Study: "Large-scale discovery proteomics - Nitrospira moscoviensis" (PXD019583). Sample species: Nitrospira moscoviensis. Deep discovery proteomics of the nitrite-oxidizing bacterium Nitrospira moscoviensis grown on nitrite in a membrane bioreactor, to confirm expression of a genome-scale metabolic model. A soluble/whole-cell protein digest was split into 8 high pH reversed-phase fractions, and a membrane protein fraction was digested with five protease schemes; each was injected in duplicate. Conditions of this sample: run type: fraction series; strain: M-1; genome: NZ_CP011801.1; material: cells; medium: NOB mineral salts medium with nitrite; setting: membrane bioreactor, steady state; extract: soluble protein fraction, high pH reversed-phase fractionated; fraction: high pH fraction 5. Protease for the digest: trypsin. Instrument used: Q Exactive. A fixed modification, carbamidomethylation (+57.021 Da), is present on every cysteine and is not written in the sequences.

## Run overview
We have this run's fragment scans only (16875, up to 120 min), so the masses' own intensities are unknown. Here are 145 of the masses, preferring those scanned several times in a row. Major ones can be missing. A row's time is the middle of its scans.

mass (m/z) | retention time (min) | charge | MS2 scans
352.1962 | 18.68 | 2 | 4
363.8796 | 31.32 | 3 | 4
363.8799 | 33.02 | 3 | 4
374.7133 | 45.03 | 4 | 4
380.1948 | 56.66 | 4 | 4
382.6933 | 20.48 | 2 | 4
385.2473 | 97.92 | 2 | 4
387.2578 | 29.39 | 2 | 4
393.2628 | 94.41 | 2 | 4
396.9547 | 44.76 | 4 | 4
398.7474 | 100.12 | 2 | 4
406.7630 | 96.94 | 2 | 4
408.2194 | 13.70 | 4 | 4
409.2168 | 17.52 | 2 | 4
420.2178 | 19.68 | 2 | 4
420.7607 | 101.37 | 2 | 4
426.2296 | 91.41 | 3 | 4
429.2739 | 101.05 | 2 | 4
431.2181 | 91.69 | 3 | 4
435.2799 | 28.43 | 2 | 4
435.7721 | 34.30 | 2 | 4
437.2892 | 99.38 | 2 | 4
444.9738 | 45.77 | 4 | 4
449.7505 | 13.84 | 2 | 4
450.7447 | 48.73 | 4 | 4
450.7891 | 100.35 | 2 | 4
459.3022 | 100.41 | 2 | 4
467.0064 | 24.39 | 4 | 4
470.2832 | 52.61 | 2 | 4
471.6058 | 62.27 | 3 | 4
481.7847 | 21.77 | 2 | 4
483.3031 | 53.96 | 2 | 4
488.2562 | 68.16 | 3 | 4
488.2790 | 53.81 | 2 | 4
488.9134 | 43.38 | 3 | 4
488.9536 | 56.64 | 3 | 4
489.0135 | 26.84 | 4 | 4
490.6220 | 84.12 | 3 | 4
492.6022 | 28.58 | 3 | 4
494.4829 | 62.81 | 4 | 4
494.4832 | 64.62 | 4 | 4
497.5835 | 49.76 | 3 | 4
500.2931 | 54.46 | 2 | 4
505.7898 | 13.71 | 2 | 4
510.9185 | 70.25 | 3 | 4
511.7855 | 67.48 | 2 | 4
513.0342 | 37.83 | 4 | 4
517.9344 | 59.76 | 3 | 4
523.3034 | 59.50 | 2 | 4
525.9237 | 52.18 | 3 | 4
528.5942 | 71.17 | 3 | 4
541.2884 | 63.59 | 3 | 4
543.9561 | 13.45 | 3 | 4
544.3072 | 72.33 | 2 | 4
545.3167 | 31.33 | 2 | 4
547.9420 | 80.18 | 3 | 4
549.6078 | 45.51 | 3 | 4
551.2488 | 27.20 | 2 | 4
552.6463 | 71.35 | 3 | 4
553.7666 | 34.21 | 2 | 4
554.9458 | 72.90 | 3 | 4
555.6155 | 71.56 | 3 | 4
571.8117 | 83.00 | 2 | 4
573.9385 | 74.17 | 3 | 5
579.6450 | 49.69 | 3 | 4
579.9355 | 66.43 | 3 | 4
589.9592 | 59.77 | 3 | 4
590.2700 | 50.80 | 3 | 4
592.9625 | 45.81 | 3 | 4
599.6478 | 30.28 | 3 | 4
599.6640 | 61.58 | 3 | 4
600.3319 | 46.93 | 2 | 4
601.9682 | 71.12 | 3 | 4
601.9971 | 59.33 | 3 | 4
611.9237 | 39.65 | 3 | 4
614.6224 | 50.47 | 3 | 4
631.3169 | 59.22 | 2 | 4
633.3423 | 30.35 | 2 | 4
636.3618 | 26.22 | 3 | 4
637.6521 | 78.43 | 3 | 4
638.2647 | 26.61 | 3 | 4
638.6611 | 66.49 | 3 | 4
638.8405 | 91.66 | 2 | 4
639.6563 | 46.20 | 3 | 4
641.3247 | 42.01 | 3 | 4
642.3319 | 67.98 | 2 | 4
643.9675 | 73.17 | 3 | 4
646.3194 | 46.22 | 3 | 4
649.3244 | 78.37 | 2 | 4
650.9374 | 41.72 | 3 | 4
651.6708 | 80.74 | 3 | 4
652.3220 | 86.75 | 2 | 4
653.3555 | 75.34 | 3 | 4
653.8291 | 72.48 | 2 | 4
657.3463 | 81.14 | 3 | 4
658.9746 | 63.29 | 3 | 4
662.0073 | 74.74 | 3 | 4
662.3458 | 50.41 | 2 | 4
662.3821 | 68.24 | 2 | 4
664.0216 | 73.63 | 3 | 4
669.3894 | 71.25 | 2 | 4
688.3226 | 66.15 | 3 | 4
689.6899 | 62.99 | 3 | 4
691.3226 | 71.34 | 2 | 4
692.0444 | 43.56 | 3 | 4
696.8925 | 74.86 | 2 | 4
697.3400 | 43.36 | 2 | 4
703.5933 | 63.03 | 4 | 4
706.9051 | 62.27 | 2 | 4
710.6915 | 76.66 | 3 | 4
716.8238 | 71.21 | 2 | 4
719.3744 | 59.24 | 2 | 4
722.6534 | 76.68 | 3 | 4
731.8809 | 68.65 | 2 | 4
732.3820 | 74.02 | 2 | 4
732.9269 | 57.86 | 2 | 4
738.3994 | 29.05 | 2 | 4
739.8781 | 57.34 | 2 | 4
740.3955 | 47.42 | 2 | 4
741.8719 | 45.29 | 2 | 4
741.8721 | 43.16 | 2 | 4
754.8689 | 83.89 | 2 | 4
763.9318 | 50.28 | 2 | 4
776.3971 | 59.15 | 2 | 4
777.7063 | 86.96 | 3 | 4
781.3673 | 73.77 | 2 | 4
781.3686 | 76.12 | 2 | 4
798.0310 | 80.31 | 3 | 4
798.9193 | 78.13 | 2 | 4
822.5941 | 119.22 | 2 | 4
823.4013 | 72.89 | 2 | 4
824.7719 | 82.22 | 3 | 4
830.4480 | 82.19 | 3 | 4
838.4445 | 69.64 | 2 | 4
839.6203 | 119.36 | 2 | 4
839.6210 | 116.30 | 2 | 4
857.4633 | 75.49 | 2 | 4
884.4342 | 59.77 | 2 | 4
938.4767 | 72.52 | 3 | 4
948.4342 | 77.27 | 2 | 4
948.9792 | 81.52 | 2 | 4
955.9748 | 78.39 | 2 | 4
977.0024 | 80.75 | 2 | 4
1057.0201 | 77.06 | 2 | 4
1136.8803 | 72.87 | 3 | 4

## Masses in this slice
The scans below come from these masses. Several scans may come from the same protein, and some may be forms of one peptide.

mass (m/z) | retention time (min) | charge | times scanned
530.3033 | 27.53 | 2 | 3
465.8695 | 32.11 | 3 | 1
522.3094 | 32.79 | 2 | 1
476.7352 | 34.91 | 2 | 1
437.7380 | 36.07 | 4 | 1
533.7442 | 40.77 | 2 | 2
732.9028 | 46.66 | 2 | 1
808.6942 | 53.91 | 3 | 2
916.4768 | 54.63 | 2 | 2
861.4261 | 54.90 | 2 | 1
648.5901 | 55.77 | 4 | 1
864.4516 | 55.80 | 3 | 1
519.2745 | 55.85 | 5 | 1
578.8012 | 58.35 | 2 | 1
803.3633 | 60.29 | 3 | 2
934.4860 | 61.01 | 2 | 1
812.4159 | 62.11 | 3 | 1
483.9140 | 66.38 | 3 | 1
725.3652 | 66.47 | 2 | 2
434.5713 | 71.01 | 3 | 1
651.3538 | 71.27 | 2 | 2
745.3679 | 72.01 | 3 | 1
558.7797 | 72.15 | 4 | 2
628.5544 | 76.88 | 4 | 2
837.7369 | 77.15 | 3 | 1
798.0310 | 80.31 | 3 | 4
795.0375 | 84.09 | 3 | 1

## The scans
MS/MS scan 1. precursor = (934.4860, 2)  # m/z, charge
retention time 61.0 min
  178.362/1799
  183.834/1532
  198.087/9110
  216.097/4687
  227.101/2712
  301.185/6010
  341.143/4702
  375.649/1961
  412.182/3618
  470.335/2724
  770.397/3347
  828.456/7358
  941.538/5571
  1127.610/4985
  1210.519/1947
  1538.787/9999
Explained peaks: 828.456 -> y7, 941.538 -> y8 +I, 1127.610 -> y9 +W, 1538.787 -> y13, 216.097 -> b3 +ASG, 198.087 -> b3-H2O, 227.101 -> int. PE, 341.143 -> int. PEN, 412.182 -> int. PENA
Peptide: ASGLPENAWIAVERPEK via the M+1 peak (prob. 90%)

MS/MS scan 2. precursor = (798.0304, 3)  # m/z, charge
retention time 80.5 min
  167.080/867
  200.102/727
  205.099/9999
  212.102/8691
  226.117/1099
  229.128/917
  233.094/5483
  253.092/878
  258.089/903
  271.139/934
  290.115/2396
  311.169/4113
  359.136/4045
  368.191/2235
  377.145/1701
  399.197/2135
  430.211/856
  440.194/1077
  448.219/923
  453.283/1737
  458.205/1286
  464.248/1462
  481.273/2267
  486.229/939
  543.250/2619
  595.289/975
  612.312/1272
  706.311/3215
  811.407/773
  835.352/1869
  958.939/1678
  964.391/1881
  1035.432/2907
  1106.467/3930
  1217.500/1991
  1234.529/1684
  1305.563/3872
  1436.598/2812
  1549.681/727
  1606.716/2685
Explained peaks: 399.197 -> y3 +HDK, 200.102 -> y3²⁺, 486.229 -> y4 +S, 543.250 -> y5 +G, 706.311 -> y6 +Y, 835.352 -> y7 +E, 964.391 -> y8 +E, 1035.432 -> y9 +A, 1106.467 -> y10 +A, 1234.529 -> y11 +Q, 1305.563 -> y12 +A, 1436.598 -> y13 +M, 1549.681 -> y14 +L, 1606.716 -> y15 +G, 958.939 -> y18²⁺ +PNV, 233.094 -> b2 +TM, 290.115 -> b3 +G, 377.145 -> b4 +S, 1217.500 -> y11-NH3, 359.136 -> b4-H2O, 458.205 -> b5-H2O, 205.099 -> a2, 212.102 -> int. PN, 253.092 -> int. HD, 271.139 -> int. NVG, 311.169 -> int. VPN, 368.191 -> int. PNVG, 481.273 -> int. PNVGL, 612.312 -> int. PNVGLM
Peptide: TMGSVPNVGLMAQAAEEYGSHDK (prob. 99%)

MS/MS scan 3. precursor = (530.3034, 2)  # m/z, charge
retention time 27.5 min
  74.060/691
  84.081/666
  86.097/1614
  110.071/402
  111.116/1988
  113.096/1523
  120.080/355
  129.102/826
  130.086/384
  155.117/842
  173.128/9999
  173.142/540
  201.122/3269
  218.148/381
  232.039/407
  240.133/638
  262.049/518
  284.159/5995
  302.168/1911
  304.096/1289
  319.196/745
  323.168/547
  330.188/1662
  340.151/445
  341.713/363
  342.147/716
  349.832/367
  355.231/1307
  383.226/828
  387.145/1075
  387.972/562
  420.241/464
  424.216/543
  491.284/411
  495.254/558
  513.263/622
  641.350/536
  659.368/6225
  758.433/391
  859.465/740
Explained peaks: 218.148 -> y2 +AK, 319.196 -> y3 +T, 420.241 -> y4 +T, 491.284 -> y5 +A, 659.368 -> y7 +PA, 330.188 -> y7²⁺, 758.433 -> y8 +V, 201.122 -> b2 +SL, 302.168 -> b3 +T, 129.102 -> y1-H2O, 130.086 -> y1-NH3, 641.350 -> y7-H2O, 284.159 -> b3-H2O, 383.226 -> b4-H2O, 173.128 -> a2, 240.133 -> int. PAA, 513.263 -> int. PAATTA, 74.060 -> Imm-T, 84.081 -> Imm-K-NH3, 86.097 -> Imm-L/I
Peptide: SLTVPAATTAK (prob. 99%)

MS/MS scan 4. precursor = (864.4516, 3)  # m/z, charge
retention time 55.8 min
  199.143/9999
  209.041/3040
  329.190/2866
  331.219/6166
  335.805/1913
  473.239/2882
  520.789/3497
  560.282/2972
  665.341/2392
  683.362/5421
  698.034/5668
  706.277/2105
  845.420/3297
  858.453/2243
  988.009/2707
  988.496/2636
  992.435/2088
Explained peaks: 331.219 -> y2 +RR, 520.789 -> y9²⁺, 683.362 -> y12²⁺ +PID, 199.143 -> b2 +VV, 988.009 -> y18-H2O²⁺, 988.496 -> y18-NH3²⁺, 858.453 -> parent-H2O³⁺
Peptide: VVVSDVPGTTRDPIDSLVTHGDRR (prob. 60%) or something else (prob. 40%)

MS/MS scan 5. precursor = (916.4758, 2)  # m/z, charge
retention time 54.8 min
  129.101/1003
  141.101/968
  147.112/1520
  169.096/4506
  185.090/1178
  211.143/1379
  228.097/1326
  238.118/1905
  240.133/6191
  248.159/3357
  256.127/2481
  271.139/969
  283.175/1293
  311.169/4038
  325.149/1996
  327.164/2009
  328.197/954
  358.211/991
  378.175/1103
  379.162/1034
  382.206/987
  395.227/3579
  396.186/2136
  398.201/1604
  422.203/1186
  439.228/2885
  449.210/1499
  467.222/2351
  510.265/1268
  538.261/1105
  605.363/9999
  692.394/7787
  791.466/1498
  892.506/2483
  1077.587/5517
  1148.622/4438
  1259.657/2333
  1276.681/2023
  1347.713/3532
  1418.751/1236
Explained peaks: 147.112 -> y1 +K, 248.159 -> y2 +T, 395.227 -> y3 +F, 605.363 -> y5 +PL, 692.394 -> y6 +S, 791.466 -> y7 +V, 892.506 -> y8 +T, 1077.587 -> y10 +GQ, 1148.622 -> y11 +A, 1276.681 -> y12 +Q, 1347.713 -> y13 +A, 1418.751 -> y14 +A, 129.101 -> y1-H2O, 1259.657 -> y12-NH3, 228.097 -> b3-H2O, 325.149 -> b4-H2O, 396.186 -> b5-H2O, 467.222 -> b6-H2O, 538.261 -> b7-H2O, 141.101 -> int. PA-CO, 169.096 -> int. PA, 185.090 -> int. SP, 211.143 -> int. PL, 238.118 -> int. SPA-H2O, 240.133 -> int. PAA, 256.127 -> int. SPA, 271.139 -> int. AAQ, 311.169 -> int. PAAA, 327.164 -> int. SPAA, 358.211 -> int. PLF, 439.228 -> int. PAAAQ, 510.265 -> int. PAAAQA
Peptide: ASSPAAAQAGQTVSPLFTK (prob. 99%)

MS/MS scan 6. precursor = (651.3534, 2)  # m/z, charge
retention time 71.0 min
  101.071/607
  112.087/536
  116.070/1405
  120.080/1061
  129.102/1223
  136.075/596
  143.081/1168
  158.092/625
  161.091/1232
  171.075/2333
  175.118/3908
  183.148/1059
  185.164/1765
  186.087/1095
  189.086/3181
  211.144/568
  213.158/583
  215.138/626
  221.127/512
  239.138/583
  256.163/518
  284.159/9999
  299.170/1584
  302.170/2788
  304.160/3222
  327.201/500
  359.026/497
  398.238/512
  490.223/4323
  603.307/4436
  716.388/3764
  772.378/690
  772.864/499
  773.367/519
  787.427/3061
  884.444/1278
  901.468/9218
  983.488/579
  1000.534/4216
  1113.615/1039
Explained peaks: 175.118 -> y1 +R, 304.160 -> y2 +E, 490.223 -> y4 +GE, 603.307 -> y5 +L, 716.388 -> y6 +L, 787.427 -> y7 +A, 901.468 -> y8 +N, 1000.534 -> y9 +V, 1113.615 -> y10 +L, 189.086 -> b2 +ST, 302.170 -> b3 +L, 158.092 -> y1-NH3, 884.444 -> y8-NH3, 171.075 -> b2-H2O, 284.159 -> b3-H2O, 161.091 -> a2, 185.164 -> int. LV-CO, 186.087 -> int. NA, 213.158 -> int. LV, 215.138 -> int. TL, 299.170 -> int. NAL, 327.201 -> int. LVN, 398.238 -> int. LVNA, 112.087 -> Imm-R-NH3
Peptide: STLVNALLGEER (prob. 99%)

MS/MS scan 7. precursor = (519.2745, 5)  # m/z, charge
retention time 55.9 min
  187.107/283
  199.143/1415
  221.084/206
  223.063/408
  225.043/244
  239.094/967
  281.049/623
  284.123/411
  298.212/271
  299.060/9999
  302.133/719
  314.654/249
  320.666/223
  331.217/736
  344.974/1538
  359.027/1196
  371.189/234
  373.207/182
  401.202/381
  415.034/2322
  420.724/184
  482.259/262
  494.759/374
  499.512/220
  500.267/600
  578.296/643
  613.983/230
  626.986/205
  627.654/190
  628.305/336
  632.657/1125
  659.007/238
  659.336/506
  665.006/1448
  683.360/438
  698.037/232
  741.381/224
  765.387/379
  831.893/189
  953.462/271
Explained peaks: 331.217 -> y2 +RR, 320.666 -> y5²⁺ +HGD, 741.381 -> y6 +T, 371.189 -> y6²⁺, 420.724 -> y7²⁺ +V, 578.296 -> y10²⁺ +DSL, 683.360 -> y12²⁺ +PI, 632.657 -> y17³⁺, 665.006 -> y18³⁺ +P, 698.037 -> y19³⁺ +V, 765.387 -> y21³⁺ +SD, 199.143 -> b2 +VV, 298.212 -> b3 +V, 500.267 -> b5 +SD, 482.259 -> b5-H2O, 284.123 -> int. VSD-H2O, 302.133 -> int. VSD, 401.202 -> int. VVSD, 628.305 -> int. PGTTRD
Peptide: VVVSDVPGTTRDPIDSLVTHGDRR via the M+1 peak (prob. 90%)

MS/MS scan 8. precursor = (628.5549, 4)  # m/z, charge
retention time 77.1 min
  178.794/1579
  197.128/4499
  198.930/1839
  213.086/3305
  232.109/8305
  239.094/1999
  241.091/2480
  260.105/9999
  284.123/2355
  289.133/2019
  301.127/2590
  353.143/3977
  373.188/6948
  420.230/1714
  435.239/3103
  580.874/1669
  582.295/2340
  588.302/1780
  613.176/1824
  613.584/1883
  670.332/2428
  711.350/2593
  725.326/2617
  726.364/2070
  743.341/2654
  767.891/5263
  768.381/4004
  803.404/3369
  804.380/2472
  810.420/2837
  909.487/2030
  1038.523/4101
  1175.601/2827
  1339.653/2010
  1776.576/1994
Explained peaks: 435.239 -> y3 +CKK, 582.295 -> y4 +F, 711.350 -> y5 +E, 810.420 -> y6 +V, 909.487 -> y7 +V, 1038.523 -> y8 +E, 1175.601 -> y9 +H, 588.302 -> y9²⁺, 767.891 -> y12²⁺ +PVY, 803.404 -> y13²⁺ +A, 260.105 -> b2 +CV, 373.188 -> b3 +I, 743.341 -> b7, 725.326 -> b7-H2O, 232.109 -> a2, 197.128 -> int. PV, 213.086 -> int. PD, 284.123 -> int. PDA, 289.133 -> int. CK
Peptide: CVIPDASYAPVYHEVVEFCKK (prob. 99%)

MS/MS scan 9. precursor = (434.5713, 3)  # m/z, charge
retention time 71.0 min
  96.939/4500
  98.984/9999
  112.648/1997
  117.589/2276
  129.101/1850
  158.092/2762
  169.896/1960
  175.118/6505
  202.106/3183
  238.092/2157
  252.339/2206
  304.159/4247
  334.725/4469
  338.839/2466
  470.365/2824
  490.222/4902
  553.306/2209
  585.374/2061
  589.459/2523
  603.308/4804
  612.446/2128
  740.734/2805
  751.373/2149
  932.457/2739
Same neutral mass as scan 6, in a different charge state and at about the same time. Shared peaks include scan 6's y1, y2, y4 and y5.
Explained peaks: 175.118 -> y1 +R, 304.159 -> y2 +E, 490.222 -> y4 +GE, 603.308 -> y5 +L, 158.092 -> y1-NH3
Peptide: STLVNALLGEER (prob. 90%)

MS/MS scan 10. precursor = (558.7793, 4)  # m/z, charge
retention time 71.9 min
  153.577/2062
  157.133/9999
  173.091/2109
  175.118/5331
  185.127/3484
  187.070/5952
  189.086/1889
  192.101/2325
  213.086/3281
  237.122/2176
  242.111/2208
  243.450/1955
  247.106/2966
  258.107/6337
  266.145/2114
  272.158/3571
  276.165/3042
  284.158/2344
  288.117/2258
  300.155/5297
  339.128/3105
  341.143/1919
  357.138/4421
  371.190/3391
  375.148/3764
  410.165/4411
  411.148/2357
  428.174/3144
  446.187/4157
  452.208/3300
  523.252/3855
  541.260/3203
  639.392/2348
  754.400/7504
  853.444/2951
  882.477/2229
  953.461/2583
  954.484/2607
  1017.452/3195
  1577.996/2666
Explained peaks: 175.118 -> y1 +R, 639.392 -> y5, 882.477 -> y7 +QD, 185.127 -> b2 +AI, 523.252 -> b9²⁺, 157.133 -> a2
Peptide: AIEPDREAYSAFQDTLLHR (prob. 90%)

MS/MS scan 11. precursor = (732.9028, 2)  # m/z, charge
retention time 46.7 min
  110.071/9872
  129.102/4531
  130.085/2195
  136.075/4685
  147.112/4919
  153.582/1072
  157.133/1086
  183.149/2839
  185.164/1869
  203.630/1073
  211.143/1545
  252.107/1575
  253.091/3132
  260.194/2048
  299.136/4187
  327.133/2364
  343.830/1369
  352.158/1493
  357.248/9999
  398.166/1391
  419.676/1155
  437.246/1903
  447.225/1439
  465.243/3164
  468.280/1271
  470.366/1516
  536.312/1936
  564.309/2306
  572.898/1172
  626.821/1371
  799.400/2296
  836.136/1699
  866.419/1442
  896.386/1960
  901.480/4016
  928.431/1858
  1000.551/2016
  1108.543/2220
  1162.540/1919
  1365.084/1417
Explained peaks: 147.112 -> y1 +K, 260.194 -> y2 +L, 357.248 -> y3 +P, 901.480 -> y8, 1000.551 -> y9 +V, 626.821 -> y11²⁺ +DH, 465.243 -> b4, 564.309 -> b5 +V, 866.419 -> b8 +SQS, 1108.543 -> b10 +LE, 129.102 -> y1-H2O, 130.085 -> y1-NH3, 468.280 -> y4-H2O, 447.225 -> b4-H2O, 185.164 -> a2, 437.246 -> a4, 536.312 -> a5, 183.149 -> int. PL-CO, 211.143 -> int. PL, 253.091 -> int. DH, 352.158 -> int. DHV, 110.071 -> Imm-H
Peptide: VLDHVSQSLEPLK (prob. 99%)

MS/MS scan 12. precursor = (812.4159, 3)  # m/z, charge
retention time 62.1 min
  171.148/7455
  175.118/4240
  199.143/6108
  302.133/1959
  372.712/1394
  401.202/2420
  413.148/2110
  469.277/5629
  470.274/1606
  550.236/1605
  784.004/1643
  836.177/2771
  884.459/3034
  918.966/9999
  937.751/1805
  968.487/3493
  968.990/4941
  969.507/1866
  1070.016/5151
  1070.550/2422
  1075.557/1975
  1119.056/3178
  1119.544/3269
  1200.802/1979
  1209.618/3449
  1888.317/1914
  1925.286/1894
Explained peaks: 175.118 -> y1 +R, 884.459 -> y8, 1209.618 -> y11 +PID, 918.966 -> y17²⁺, 968.487 -> y18²⁺ +V, 1119.056 -> y21²⁺ +VSD, 199.143 -> b2 +VV, 171.148 -> a2, 302.133 -> int. VSD, 401.202 -> int. VVSD, 968.990 -> y18²⁺ M+1
Peptide: VVVSDVPGTTRDPIDSLVTHGDR (prob. 90%)

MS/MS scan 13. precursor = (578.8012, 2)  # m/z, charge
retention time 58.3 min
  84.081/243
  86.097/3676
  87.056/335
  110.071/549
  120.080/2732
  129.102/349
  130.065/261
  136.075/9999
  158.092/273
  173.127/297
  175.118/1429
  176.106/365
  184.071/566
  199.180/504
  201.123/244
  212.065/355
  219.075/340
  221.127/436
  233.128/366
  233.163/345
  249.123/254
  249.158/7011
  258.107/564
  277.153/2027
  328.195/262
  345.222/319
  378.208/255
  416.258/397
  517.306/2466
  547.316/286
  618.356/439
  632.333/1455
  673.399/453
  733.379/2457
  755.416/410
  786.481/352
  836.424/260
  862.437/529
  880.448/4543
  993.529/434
Explained peaks: 175.118 -> y1 +R, 345.222 -> y3 +GI, 416.258 -> y4 +A, 517.306 -> y5 +T, 632.333 -> y6 +D, 733.379 -> y7 +T, 880.448 -> y8 +F, 993.529 -> y9 +L, 277.153 -> b2 +YL, 158.092 -> y1-NH3, 328.195 -> y3-NH3, 862.437 -> y8-H2O, 249.158 -> a2, 221.127 -> int. FT-CO, 249.123 -> int. FT, 86.097 -> Imm-L/I, 120.080 -> Imm-F, 136.075 -> Imm-Y
Peptide: YLFTDTAGIR (prob. 99%)

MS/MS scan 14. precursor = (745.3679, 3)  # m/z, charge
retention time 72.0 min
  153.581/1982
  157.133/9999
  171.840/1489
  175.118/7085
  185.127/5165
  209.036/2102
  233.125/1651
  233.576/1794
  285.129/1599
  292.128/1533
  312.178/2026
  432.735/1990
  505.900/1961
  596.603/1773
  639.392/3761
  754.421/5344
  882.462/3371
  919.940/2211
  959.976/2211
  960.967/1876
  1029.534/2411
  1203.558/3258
Explained peaks: 175.118 -> y1 +R, 312.178 -> y2 +H, 639.392 -> y5 +TLL, 754.421 -> y6 +D, 882.462 -> y7 +Q, 1029.534 -> y8 +F, 959.976 -> y16²⁺, 185.127 -> b2 +AI, 1203.558 -> b11, 960.967 -> b17²⁺, 432.735 -> y7-H2O²⁺, 157.133 -> a2
Peptide: AIEPDREAYSAFQDTLLHR via the M+2 peak (prob. 90%)

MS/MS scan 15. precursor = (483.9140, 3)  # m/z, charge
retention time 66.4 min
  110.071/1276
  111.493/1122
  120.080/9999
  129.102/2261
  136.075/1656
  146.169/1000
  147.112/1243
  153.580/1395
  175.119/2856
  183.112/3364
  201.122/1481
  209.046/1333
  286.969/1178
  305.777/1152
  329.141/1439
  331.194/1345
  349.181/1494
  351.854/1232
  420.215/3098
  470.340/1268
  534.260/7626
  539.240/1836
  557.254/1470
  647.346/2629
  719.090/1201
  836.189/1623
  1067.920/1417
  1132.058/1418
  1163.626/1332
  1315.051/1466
Explained peaks: 175.119 -> y1 +R, 349.181 -> y3 +SS, 420.215 -> y4 +A, 534.260 -> y5 +N, 647.346 -> y6 +I, 557.254 -> b6, 539.240 -> b6-H2O, 201.122 -> a2, 329.141 -> int. DAAA, 120.080 -> Imm-F
Peptide: EVDAAAVFINASSR (prob. 90%)

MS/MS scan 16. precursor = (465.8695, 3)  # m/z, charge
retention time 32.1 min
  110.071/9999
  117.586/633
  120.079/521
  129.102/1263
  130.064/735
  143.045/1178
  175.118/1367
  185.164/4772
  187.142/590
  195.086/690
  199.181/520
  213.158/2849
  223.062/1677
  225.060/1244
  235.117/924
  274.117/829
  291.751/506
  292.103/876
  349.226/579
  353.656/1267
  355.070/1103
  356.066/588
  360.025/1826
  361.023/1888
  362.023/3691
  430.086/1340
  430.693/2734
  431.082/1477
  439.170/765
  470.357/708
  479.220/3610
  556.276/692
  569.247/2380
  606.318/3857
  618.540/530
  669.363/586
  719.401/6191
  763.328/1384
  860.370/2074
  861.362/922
Explained peaks: 175.118 -> y1 +R, 569.247 -> y4 +CSF, 353.656 -> y5²⁺ +H, 763.328 -> y6 +G, 430.693 -> y7²⁺ +P, 479.220 -> y8²⁺ +P, 439.170 -> b3 +DWH, 274.117 -> a2, 110.071 -> Imm-H, 120.079 -> Imm-F
Peptide: DWHPPGHCSFR (prob. 99%)

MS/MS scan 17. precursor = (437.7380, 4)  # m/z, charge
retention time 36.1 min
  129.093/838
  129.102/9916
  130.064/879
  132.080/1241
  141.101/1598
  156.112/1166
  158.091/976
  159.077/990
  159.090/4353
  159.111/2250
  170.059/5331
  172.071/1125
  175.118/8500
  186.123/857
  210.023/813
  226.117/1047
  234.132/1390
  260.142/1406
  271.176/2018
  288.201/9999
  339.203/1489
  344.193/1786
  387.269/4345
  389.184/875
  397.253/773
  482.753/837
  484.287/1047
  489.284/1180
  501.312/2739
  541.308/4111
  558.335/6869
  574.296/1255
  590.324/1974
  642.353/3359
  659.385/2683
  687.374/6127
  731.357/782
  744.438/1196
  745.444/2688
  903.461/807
Explained peaks: 175.118 -> y1 +R, 288.201 -> y2 +L, 387.269 -> y3 +V, 501.312 -> y4 +N, 558.335 -> y5 +G, 659.385 -> y6 +T, 260.142 -> b2 +MK, 389.184 -> b3 +E, 574.296 -> b5 +GK, 903.461 -> b8 +DTI, 158.091 -> y1-NH3, 271.176 -> y2-NH3, 484.287 -> y4-NH3, 541.308 -> y5-NH3, 642.353 -> y6-NH3, 159.077 -> int. TG, 172.071 -> int. GN, 186.123 -> int. GK
Peptide: MKEGKDTISVTGNVLR (prob. 98%)

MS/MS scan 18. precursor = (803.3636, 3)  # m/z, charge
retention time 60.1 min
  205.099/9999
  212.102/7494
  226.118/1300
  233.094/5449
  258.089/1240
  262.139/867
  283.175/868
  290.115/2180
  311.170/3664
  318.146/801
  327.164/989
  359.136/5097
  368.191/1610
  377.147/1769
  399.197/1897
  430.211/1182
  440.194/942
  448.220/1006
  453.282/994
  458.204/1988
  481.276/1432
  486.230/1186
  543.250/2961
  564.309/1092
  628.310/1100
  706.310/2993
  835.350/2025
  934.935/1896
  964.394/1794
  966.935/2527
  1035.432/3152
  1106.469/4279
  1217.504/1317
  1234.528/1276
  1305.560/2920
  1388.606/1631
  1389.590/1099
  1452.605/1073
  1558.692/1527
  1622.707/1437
Against scan 2, the neutral mass is about 16.00 Da heavier. The peaks in common include scan 2's y5, y6, y7, y8, y9, y10, y11 and y12. Moved by the same mass, divided by the ion's charge: that scan's y13 to 1452.605, y15 to 1622.707, y18²⁺ to 966.935.
Explained peaks: 262.139 -> y2 +DK, 399.197 -> y3 +H, 486.230 -> y4 +S, 543.250 -> y5 +G, 706.310 -> y6 +Y, 835.350 -> y7 +E, 964.394 -> y8 +E, 1035.432 -> y9 +A, 1106.469 -> y10 +A, 1234.528 -> y11 +Q, 1305.560 -> y12 +A, 1452.605 -> y13 +M[Oxidation], 1622.707 -> y15 +GL, 966.935 -> y18²⁺ +PNV, 233.094 -> b2 +TM, 290.115 -> b3 +G, 377.147 -> b4 +S, 1217.504 -> y11-NH3, 1388.606 -> y13-CH4SO, 934.935 -> y18-CH4SO²⁺, 359.136 -> b4-H2O, 458.204 -> b5-H2O, 205.099 -> a2, 212.102 -> int. PN, 311.170 -> int. VPN, 318.146 -> int. GLM[Oxidation], 368.191 -> int. PNVG, 481.276 -> int. PNVGL, 628.310 -> int. PNVGLM[Oxidation]
Peptide: TMGSVPNVGLM[Oxidation]AQAAEEYGSHDK (prob. 99%)

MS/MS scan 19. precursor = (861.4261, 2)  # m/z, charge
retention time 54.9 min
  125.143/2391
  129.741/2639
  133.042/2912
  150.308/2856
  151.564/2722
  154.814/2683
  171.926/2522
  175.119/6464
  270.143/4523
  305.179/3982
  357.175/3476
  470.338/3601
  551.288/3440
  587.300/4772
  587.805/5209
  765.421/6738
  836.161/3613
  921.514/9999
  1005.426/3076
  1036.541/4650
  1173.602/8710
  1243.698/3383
Explained peaks: none
Peptide: none found

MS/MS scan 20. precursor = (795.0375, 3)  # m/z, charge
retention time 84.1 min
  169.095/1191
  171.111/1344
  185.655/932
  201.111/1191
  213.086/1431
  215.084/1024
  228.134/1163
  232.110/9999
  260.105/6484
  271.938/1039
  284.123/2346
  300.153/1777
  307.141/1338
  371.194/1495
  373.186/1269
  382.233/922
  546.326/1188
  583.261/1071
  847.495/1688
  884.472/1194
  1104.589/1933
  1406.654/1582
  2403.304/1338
Against scan 8, the neutral mass is about 128.10 Da lighter. Recurring here: scan 8's b2 and b3. Moved by the same mass: that scan's y3 to 307.141 (y2 here), y5 to 583.261 (y4 here).
Explained peaks: 307.141 -> y2 +CK, 583.261 -> y4 +EF, 1406.654 -> y11, 260.105 -> b2 +CV, 373.186 -> b3 +I, 232.110 -> a2, 169.095 -> int. AP, 213.086 -> int. PD, 284.123 -> int. PDA
Peptide: CVIPDASYAPVYHEVVEFCK (prob. 90%)

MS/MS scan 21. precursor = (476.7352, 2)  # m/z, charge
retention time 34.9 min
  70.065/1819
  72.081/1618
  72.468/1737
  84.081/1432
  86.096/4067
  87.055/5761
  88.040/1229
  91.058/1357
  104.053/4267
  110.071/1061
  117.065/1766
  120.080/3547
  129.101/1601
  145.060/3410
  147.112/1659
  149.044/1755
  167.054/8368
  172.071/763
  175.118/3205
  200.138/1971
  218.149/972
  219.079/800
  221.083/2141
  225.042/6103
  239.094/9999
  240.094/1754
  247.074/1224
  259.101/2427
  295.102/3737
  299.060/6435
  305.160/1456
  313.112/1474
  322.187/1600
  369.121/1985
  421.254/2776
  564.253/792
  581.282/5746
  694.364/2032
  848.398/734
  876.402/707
Explained peaks: 175.118 -> y1 +R, 322.187 -> y2 +F, 421.254 -> y3 +V, 581.282 -> y4 +C, 694.364 -> y5 +L, 145.060 -> b2 +SG, 259.101 -> b3 +N, 305.160 -> y2-NH3, 564.253 -> y4-NH3, 848.398 -> y7-NH3, 117.065 -> a2, 72.081 -> Imm-V, 86.096 -> Imm-L/I, 87.055 -> Imm-N, 120.080 -> Imm-F
Peptide: SGNLCVFR (prob. 99%)

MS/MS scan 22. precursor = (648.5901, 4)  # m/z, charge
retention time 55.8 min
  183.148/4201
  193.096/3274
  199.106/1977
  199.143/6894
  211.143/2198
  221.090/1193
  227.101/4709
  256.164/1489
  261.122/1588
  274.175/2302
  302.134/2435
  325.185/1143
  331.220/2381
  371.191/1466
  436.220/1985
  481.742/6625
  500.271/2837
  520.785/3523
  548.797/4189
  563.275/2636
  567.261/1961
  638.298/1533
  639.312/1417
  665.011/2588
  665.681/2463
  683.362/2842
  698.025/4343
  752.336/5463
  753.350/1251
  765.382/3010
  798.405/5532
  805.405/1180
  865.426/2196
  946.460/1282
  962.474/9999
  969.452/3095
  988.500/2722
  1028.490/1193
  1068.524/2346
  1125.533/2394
Explained peaks: 331.220 -> y2 +RR, 371.191 -> y6²⁺, 520.785 -> y9²⁺ +SLV, 683.362 -> y12²⁺ +PID, 665.011 -> y18³⁺, 698.025 -> y19³⁺ +V, 765.382 -> y21³⁺ +SD, 798.405 -> y22³⁺ +V, 199.143 -> b2 +VV, 500.271 -> b5 +VSD, 988.500 -> y18-NH3²⁺, 302.134 -> int. VSD
Peptide: VVVSDVPGTTRDPIDSLVTHGDRR (prob. 90%)

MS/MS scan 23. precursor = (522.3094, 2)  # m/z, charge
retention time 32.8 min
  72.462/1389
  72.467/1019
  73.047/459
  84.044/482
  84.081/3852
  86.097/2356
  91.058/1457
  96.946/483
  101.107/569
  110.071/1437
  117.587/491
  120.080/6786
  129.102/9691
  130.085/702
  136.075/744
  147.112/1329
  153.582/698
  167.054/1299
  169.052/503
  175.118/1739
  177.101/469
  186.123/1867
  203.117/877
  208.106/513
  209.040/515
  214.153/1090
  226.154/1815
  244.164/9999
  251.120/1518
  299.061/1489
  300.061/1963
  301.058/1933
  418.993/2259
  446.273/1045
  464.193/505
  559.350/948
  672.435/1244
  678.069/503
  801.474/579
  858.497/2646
Explained peaks: 175.118 -> y1 +R, 446.273 -> y4 +ASL, 559.350 -> y5 +L, 672.435 -> y6 +L, 801.474 -> y7 +E, 858.497 -> y8 +G, 186.123 -> b2 +GK, 84.044 -> Imm-E-H2O, 84.081 -> Imm-K-NH3, 86.097 -> Imm-L/I, 101.107 -> Imm-K
Peptide: GKGELLASLR (prob. 99%)

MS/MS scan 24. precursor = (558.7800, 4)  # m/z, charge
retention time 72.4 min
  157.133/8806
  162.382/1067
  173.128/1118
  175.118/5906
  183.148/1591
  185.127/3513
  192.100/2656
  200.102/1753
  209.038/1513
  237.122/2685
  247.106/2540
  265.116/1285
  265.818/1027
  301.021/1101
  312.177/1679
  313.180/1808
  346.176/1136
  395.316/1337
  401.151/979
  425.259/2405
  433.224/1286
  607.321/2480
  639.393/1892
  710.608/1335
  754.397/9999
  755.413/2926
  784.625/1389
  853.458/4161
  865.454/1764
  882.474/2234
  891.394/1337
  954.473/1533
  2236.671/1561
Same precursor as scan 10 and at about the same time. Recurring here: scan 10's b2, y1, y5 and y7.
Explained peaks: 175.118 -> y1 +R, 312.177 -> y2 +H, 425.259 -> y3 +L, 639.393 -> y5 +TL, 882.474 -> y7 +QD, 185.127 -> b2 +AI, 865.454 -> y7-NH3, 433.224 -> y7-NH3²⁺, 157.133 -> a2
Peptide: AIEPDREAYSAFQDTLLHR (prob. 90%)

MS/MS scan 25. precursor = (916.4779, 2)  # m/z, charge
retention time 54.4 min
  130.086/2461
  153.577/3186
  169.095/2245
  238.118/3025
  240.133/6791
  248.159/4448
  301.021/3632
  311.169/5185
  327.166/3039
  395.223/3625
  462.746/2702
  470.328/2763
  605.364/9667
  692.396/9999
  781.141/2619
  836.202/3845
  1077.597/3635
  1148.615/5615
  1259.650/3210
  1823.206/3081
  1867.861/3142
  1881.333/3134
Same precursor as scan 5 and at about the same time. Shared peaks include that scan's y2, y3, y5, y6, y10 and y11.
Explained peaks: 248.159 -> y2 +TK, 395.223 -> y3 +F, 605.364 -> y5 +PL, 692.396 -> y6 +S, 1077.597 -> y10, 1148.615 -> y11 +A, 130.086 -> y1-NH3, 1259.650 -> y12-NH3, 169.095 -> int. PA, 240.133 -> int. PAA, 311.169 -> int. PAAA, 327.166 -> int. SPAA
Peptide: ASSPAAAQAGQTVSPLFTK (prob. 90%)

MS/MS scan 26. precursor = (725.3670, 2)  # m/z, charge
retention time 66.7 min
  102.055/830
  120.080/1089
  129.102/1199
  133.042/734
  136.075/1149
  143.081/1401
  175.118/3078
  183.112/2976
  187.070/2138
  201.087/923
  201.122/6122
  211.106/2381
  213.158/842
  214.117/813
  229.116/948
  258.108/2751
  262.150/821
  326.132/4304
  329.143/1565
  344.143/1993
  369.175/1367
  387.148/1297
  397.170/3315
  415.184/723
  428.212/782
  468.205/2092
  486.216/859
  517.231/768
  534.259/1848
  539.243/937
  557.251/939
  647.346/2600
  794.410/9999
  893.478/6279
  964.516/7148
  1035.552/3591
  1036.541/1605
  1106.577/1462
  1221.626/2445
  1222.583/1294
The same neutral mass as scan 15, at another charge and at about the same time. Shared peaks include that scan's b6, y1, y5 and y6.
Explained peaks: 175.118 -> y1 +R, 262.150 -> y2 +S, 534.259 -> y5 +NAS, 647.346 -> y6 +I, 794.410 -> y7 +F, 893.478 -> y8 +V, 964.516 -> y9 +A, 1035.552 -> y10 +A, 229.116 -> b2 +EV, 344.143 -> b3 +D, 415.184 -> b4 +A, 486.216 -> b5 +A, 557.251 -> b6 +A, 517.231 -> y5-NH3, 211.106 -> b2-H2O, 326.132 -> b3-H2O, 397.170 -> b4-H2O, 468.205 -> b5-H2O, 539.243 -> b6-H2O, 102.055 -> a1, 201.122 -> a2, 143.081 -> int. AA, 187.070 -> int. DA, 214.117 -> int. AAA, 258.108 -> int. DAA, 329.143 -> int. DAAA, 120.080 -> Imm-F
Peptide: EVDAAAVFINASSR (prob. 99%)

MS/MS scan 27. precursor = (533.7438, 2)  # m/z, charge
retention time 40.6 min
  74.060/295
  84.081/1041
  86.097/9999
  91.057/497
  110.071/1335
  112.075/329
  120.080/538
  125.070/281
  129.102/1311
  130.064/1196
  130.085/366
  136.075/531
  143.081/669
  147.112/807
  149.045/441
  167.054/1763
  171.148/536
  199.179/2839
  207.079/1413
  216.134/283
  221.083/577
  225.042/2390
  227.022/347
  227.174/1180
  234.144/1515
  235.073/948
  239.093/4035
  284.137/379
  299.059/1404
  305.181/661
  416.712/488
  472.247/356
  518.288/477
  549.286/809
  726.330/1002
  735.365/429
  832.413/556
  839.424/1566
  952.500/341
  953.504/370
Explained peaks: 147.112 -> y1 +K, 234.144 -> y2 +S, 549.286 -> y5 +SLD, 735.365 -> y6 +W, 832.413 -> y7 +P, 416.712 -> y7²⁺, 235.073 -> b2 +M[Oxidation]S, 129.102 -> y1-H2O, 130.085 -> y1-NH3, 216.134 -> y2-H2O, 207.079 -> a2, 84.081 -> Imm-K-NH3, 86.097 -> Imm-L/I
Peptide: M[Oxidation]SPWSLDSK (prob. 99%)

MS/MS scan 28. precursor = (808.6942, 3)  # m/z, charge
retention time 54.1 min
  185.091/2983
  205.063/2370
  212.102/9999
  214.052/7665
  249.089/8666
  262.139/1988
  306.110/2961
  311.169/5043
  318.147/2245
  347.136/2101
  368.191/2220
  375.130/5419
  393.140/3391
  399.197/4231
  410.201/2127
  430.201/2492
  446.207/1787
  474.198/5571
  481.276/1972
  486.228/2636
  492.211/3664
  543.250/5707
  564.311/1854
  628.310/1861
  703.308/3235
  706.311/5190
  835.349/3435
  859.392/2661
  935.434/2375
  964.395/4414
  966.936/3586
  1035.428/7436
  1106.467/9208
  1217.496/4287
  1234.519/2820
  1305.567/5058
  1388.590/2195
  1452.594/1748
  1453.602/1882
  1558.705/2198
Against scan 18, this peptide measures about 15.99 Da heavier. Shared peaks include that scan's y7, y8, y9, y10, y11, y12, y13 and y18²⁺. Shifted by that mass: scan 18's b2 to 249.089, b3 to 306.110, b4 to 393.140.
Explained peaks: 262.139 -> y2 +DK, 399.197 -> y3 +H, 486.228 -> y4 +S, 543.250 -> y5 +G, 706.311 -> y6 +Y, 835.349 -> y7 +E, 964.395 -> y8 +E, 1035.428 -> y9 +A, 1106.467 -> y10 +A, 1234.519 -> y11 +Q, 1305.567 -> y12 +A, 1452.594 -> y13 +M[Oxidation], 966.936 -> y18²⁺, 249.089 -> b2 +TM[Oxidation], 306.110 -> b3 +G, 393.140 -> b4 +S, 492.211 -> b5 +V, 703.308 -> b7 +PN, 859.392 -> b9 +VG, 1217.496 -> y11-NH3, 1558.705 -> y15-CH4SO, 185.091 -> b2-CH4SO, 375.130 -> b4-H2O, 474.198 -> b5-H2O, 205.063 -> int. M[Oxidation]G, 212.102 -> int. PN, 311.169 -> int. VPN, 318.147 -> int. GLM[Oxidation], 347.136 -> int. M[Oxidation]AQ, 368.191 -> int. PNVG, 481.276 -> int. PNVGL, 628.310 -> int. PNVGLM[Oxidation], 1453.602 -> y13 M+1
Peptide: TM[Oxidation]GSVPNVGLM[Oxidation]AQAAEEYGSHDK (prob. 99%)

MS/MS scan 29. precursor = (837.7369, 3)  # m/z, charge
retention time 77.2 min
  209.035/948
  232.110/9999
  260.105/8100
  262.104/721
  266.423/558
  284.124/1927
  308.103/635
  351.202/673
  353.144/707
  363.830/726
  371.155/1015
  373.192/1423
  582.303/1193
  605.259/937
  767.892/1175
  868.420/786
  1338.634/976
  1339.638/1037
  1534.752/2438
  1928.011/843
Same neutral mass as scan 8, at another charge and at about the same time. Shared peaks include that scan's b2, b3, y4 and y12²⁺.
Explained peaks: 582.303 -> y4, 1338.634 -> y10, 1534.752 -> y12 +PV, 767.892 -> y12²⁺, 260.105 -> b2 +CV, 373.192 -> b3 +I, 232.110 -> a2, 284.124 -> int. PDA, 308.103 -> int. FC, 371.155 -> int. PDAS, 1339.638 -> y10 M+1
Peptide: CVIPDASYAPVYHEVVEFCKK (prob. 90%)

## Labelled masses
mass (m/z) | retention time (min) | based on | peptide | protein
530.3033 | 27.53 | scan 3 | SLTVPAATTAK | idh
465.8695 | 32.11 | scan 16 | DWHPPGHCSFR | pncA
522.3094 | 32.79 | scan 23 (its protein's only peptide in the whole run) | GKGELLASLR | Uroporphyrin-III C-methyltransferase (A0A0K2GBW9) (rests on one peptide)
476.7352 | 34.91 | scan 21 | SGNLCVFR | proA
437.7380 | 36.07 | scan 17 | MKEGKDTISVTGNVLR | idh
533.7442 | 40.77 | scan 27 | M[Oxidation]SPWSLDSK | idh
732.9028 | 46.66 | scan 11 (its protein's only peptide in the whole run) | VLDHVSQSLEPLK | Putative Type IV pilus biogenesis protein PilN (A0A0K2G9M4) (rests on one peptide)
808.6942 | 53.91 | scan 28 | TM[Oxidation]GSVPNVGLM[Oxidation]AQAAEEYGSHDK | idh
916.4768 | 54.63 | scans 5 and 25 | ASSPAAAQAGQTVSPLFTK | ntrX
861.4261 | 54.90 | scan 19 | unknown | -
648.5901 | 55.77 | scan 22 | VVVSDVPGTTRDPIDSLVTHGDRR | der
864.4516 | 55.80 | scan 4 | VVVSDVPGTTRDPIDSLVTHGDRR (uncertain) | der, if the peptide is right
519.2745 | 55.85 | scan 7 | VVVSDVPGTTRDPIDSLVTHGDRR via the M+1 peak | der
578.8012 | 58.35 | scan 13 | YLFTDTAGIR | der
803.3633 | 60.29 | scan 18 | TMGSVPNVGLM[Oxidation]AQAAEEYGSHDK | idh
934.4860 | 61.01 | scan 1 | ASGLPENAWIAVERPEK via the M+1 peak | proA
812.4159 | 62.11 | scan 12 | VVVSDVPGTTRDPIDSLVTHGDR | der
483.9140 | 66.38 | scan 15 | EVDAAAVFINASSR | proA
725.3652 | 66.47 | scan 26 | EVDAAAVFINASSR | proA
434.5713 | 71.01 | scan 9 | STLVNALLGEER | der
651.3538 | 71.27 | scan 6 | STLVNALLGEER | der
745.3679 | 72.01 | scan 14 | AIEPDREAYSAFQDTLLHR via the M+2 peak | pncA
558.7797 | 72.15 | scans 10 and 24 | AIEPDREAYSAFQDTLLHR | pncA
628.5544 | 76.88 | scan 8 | CVIPDASYAPVYHEVVEFCKK | idh
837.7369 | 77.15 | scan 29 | CVIPDASYAPVYHEVVEFCKK | idh
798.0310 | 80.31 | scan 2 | TMGSVPNVGLMAQAAEEYGSHDK | idh
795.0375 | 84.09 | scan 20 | CVIPDASYAPVYHEVVEFCK | idh

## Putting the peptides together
- Scans 1, 15, 21 and 26: 3 peptides of Gamma-glutamyl phosphate reductase (proA, A0A0K2GAX5). These scans cover residues 151-158, 180-196 and 378-391 of its 454 residues.
- Scans 2, 3, 8, 17, 18, 20, 27, 28 and 29: 6 peptides of Isocitrate dehydrogenase [NADP] (idh, A0A0K2G8E9). These scans cover residues 163-171, 188-198, 376-396, 404-426 and 533-548 of its 743 residues.
- Scans 6, 7, 9, 12, 13 and 22: 4 peptides of GTPase Der (der, A0A0K2GJ36). These scans cover residues 201-246 of its 450 residues. Scan 4 may belong here too.
- Scans 10, 14, 16 and 24: 2 peptides of nicotinamidase (pncA, A0A0K2GGY0). These scans cover residues 56-66 and 101-119 of its 193 residues.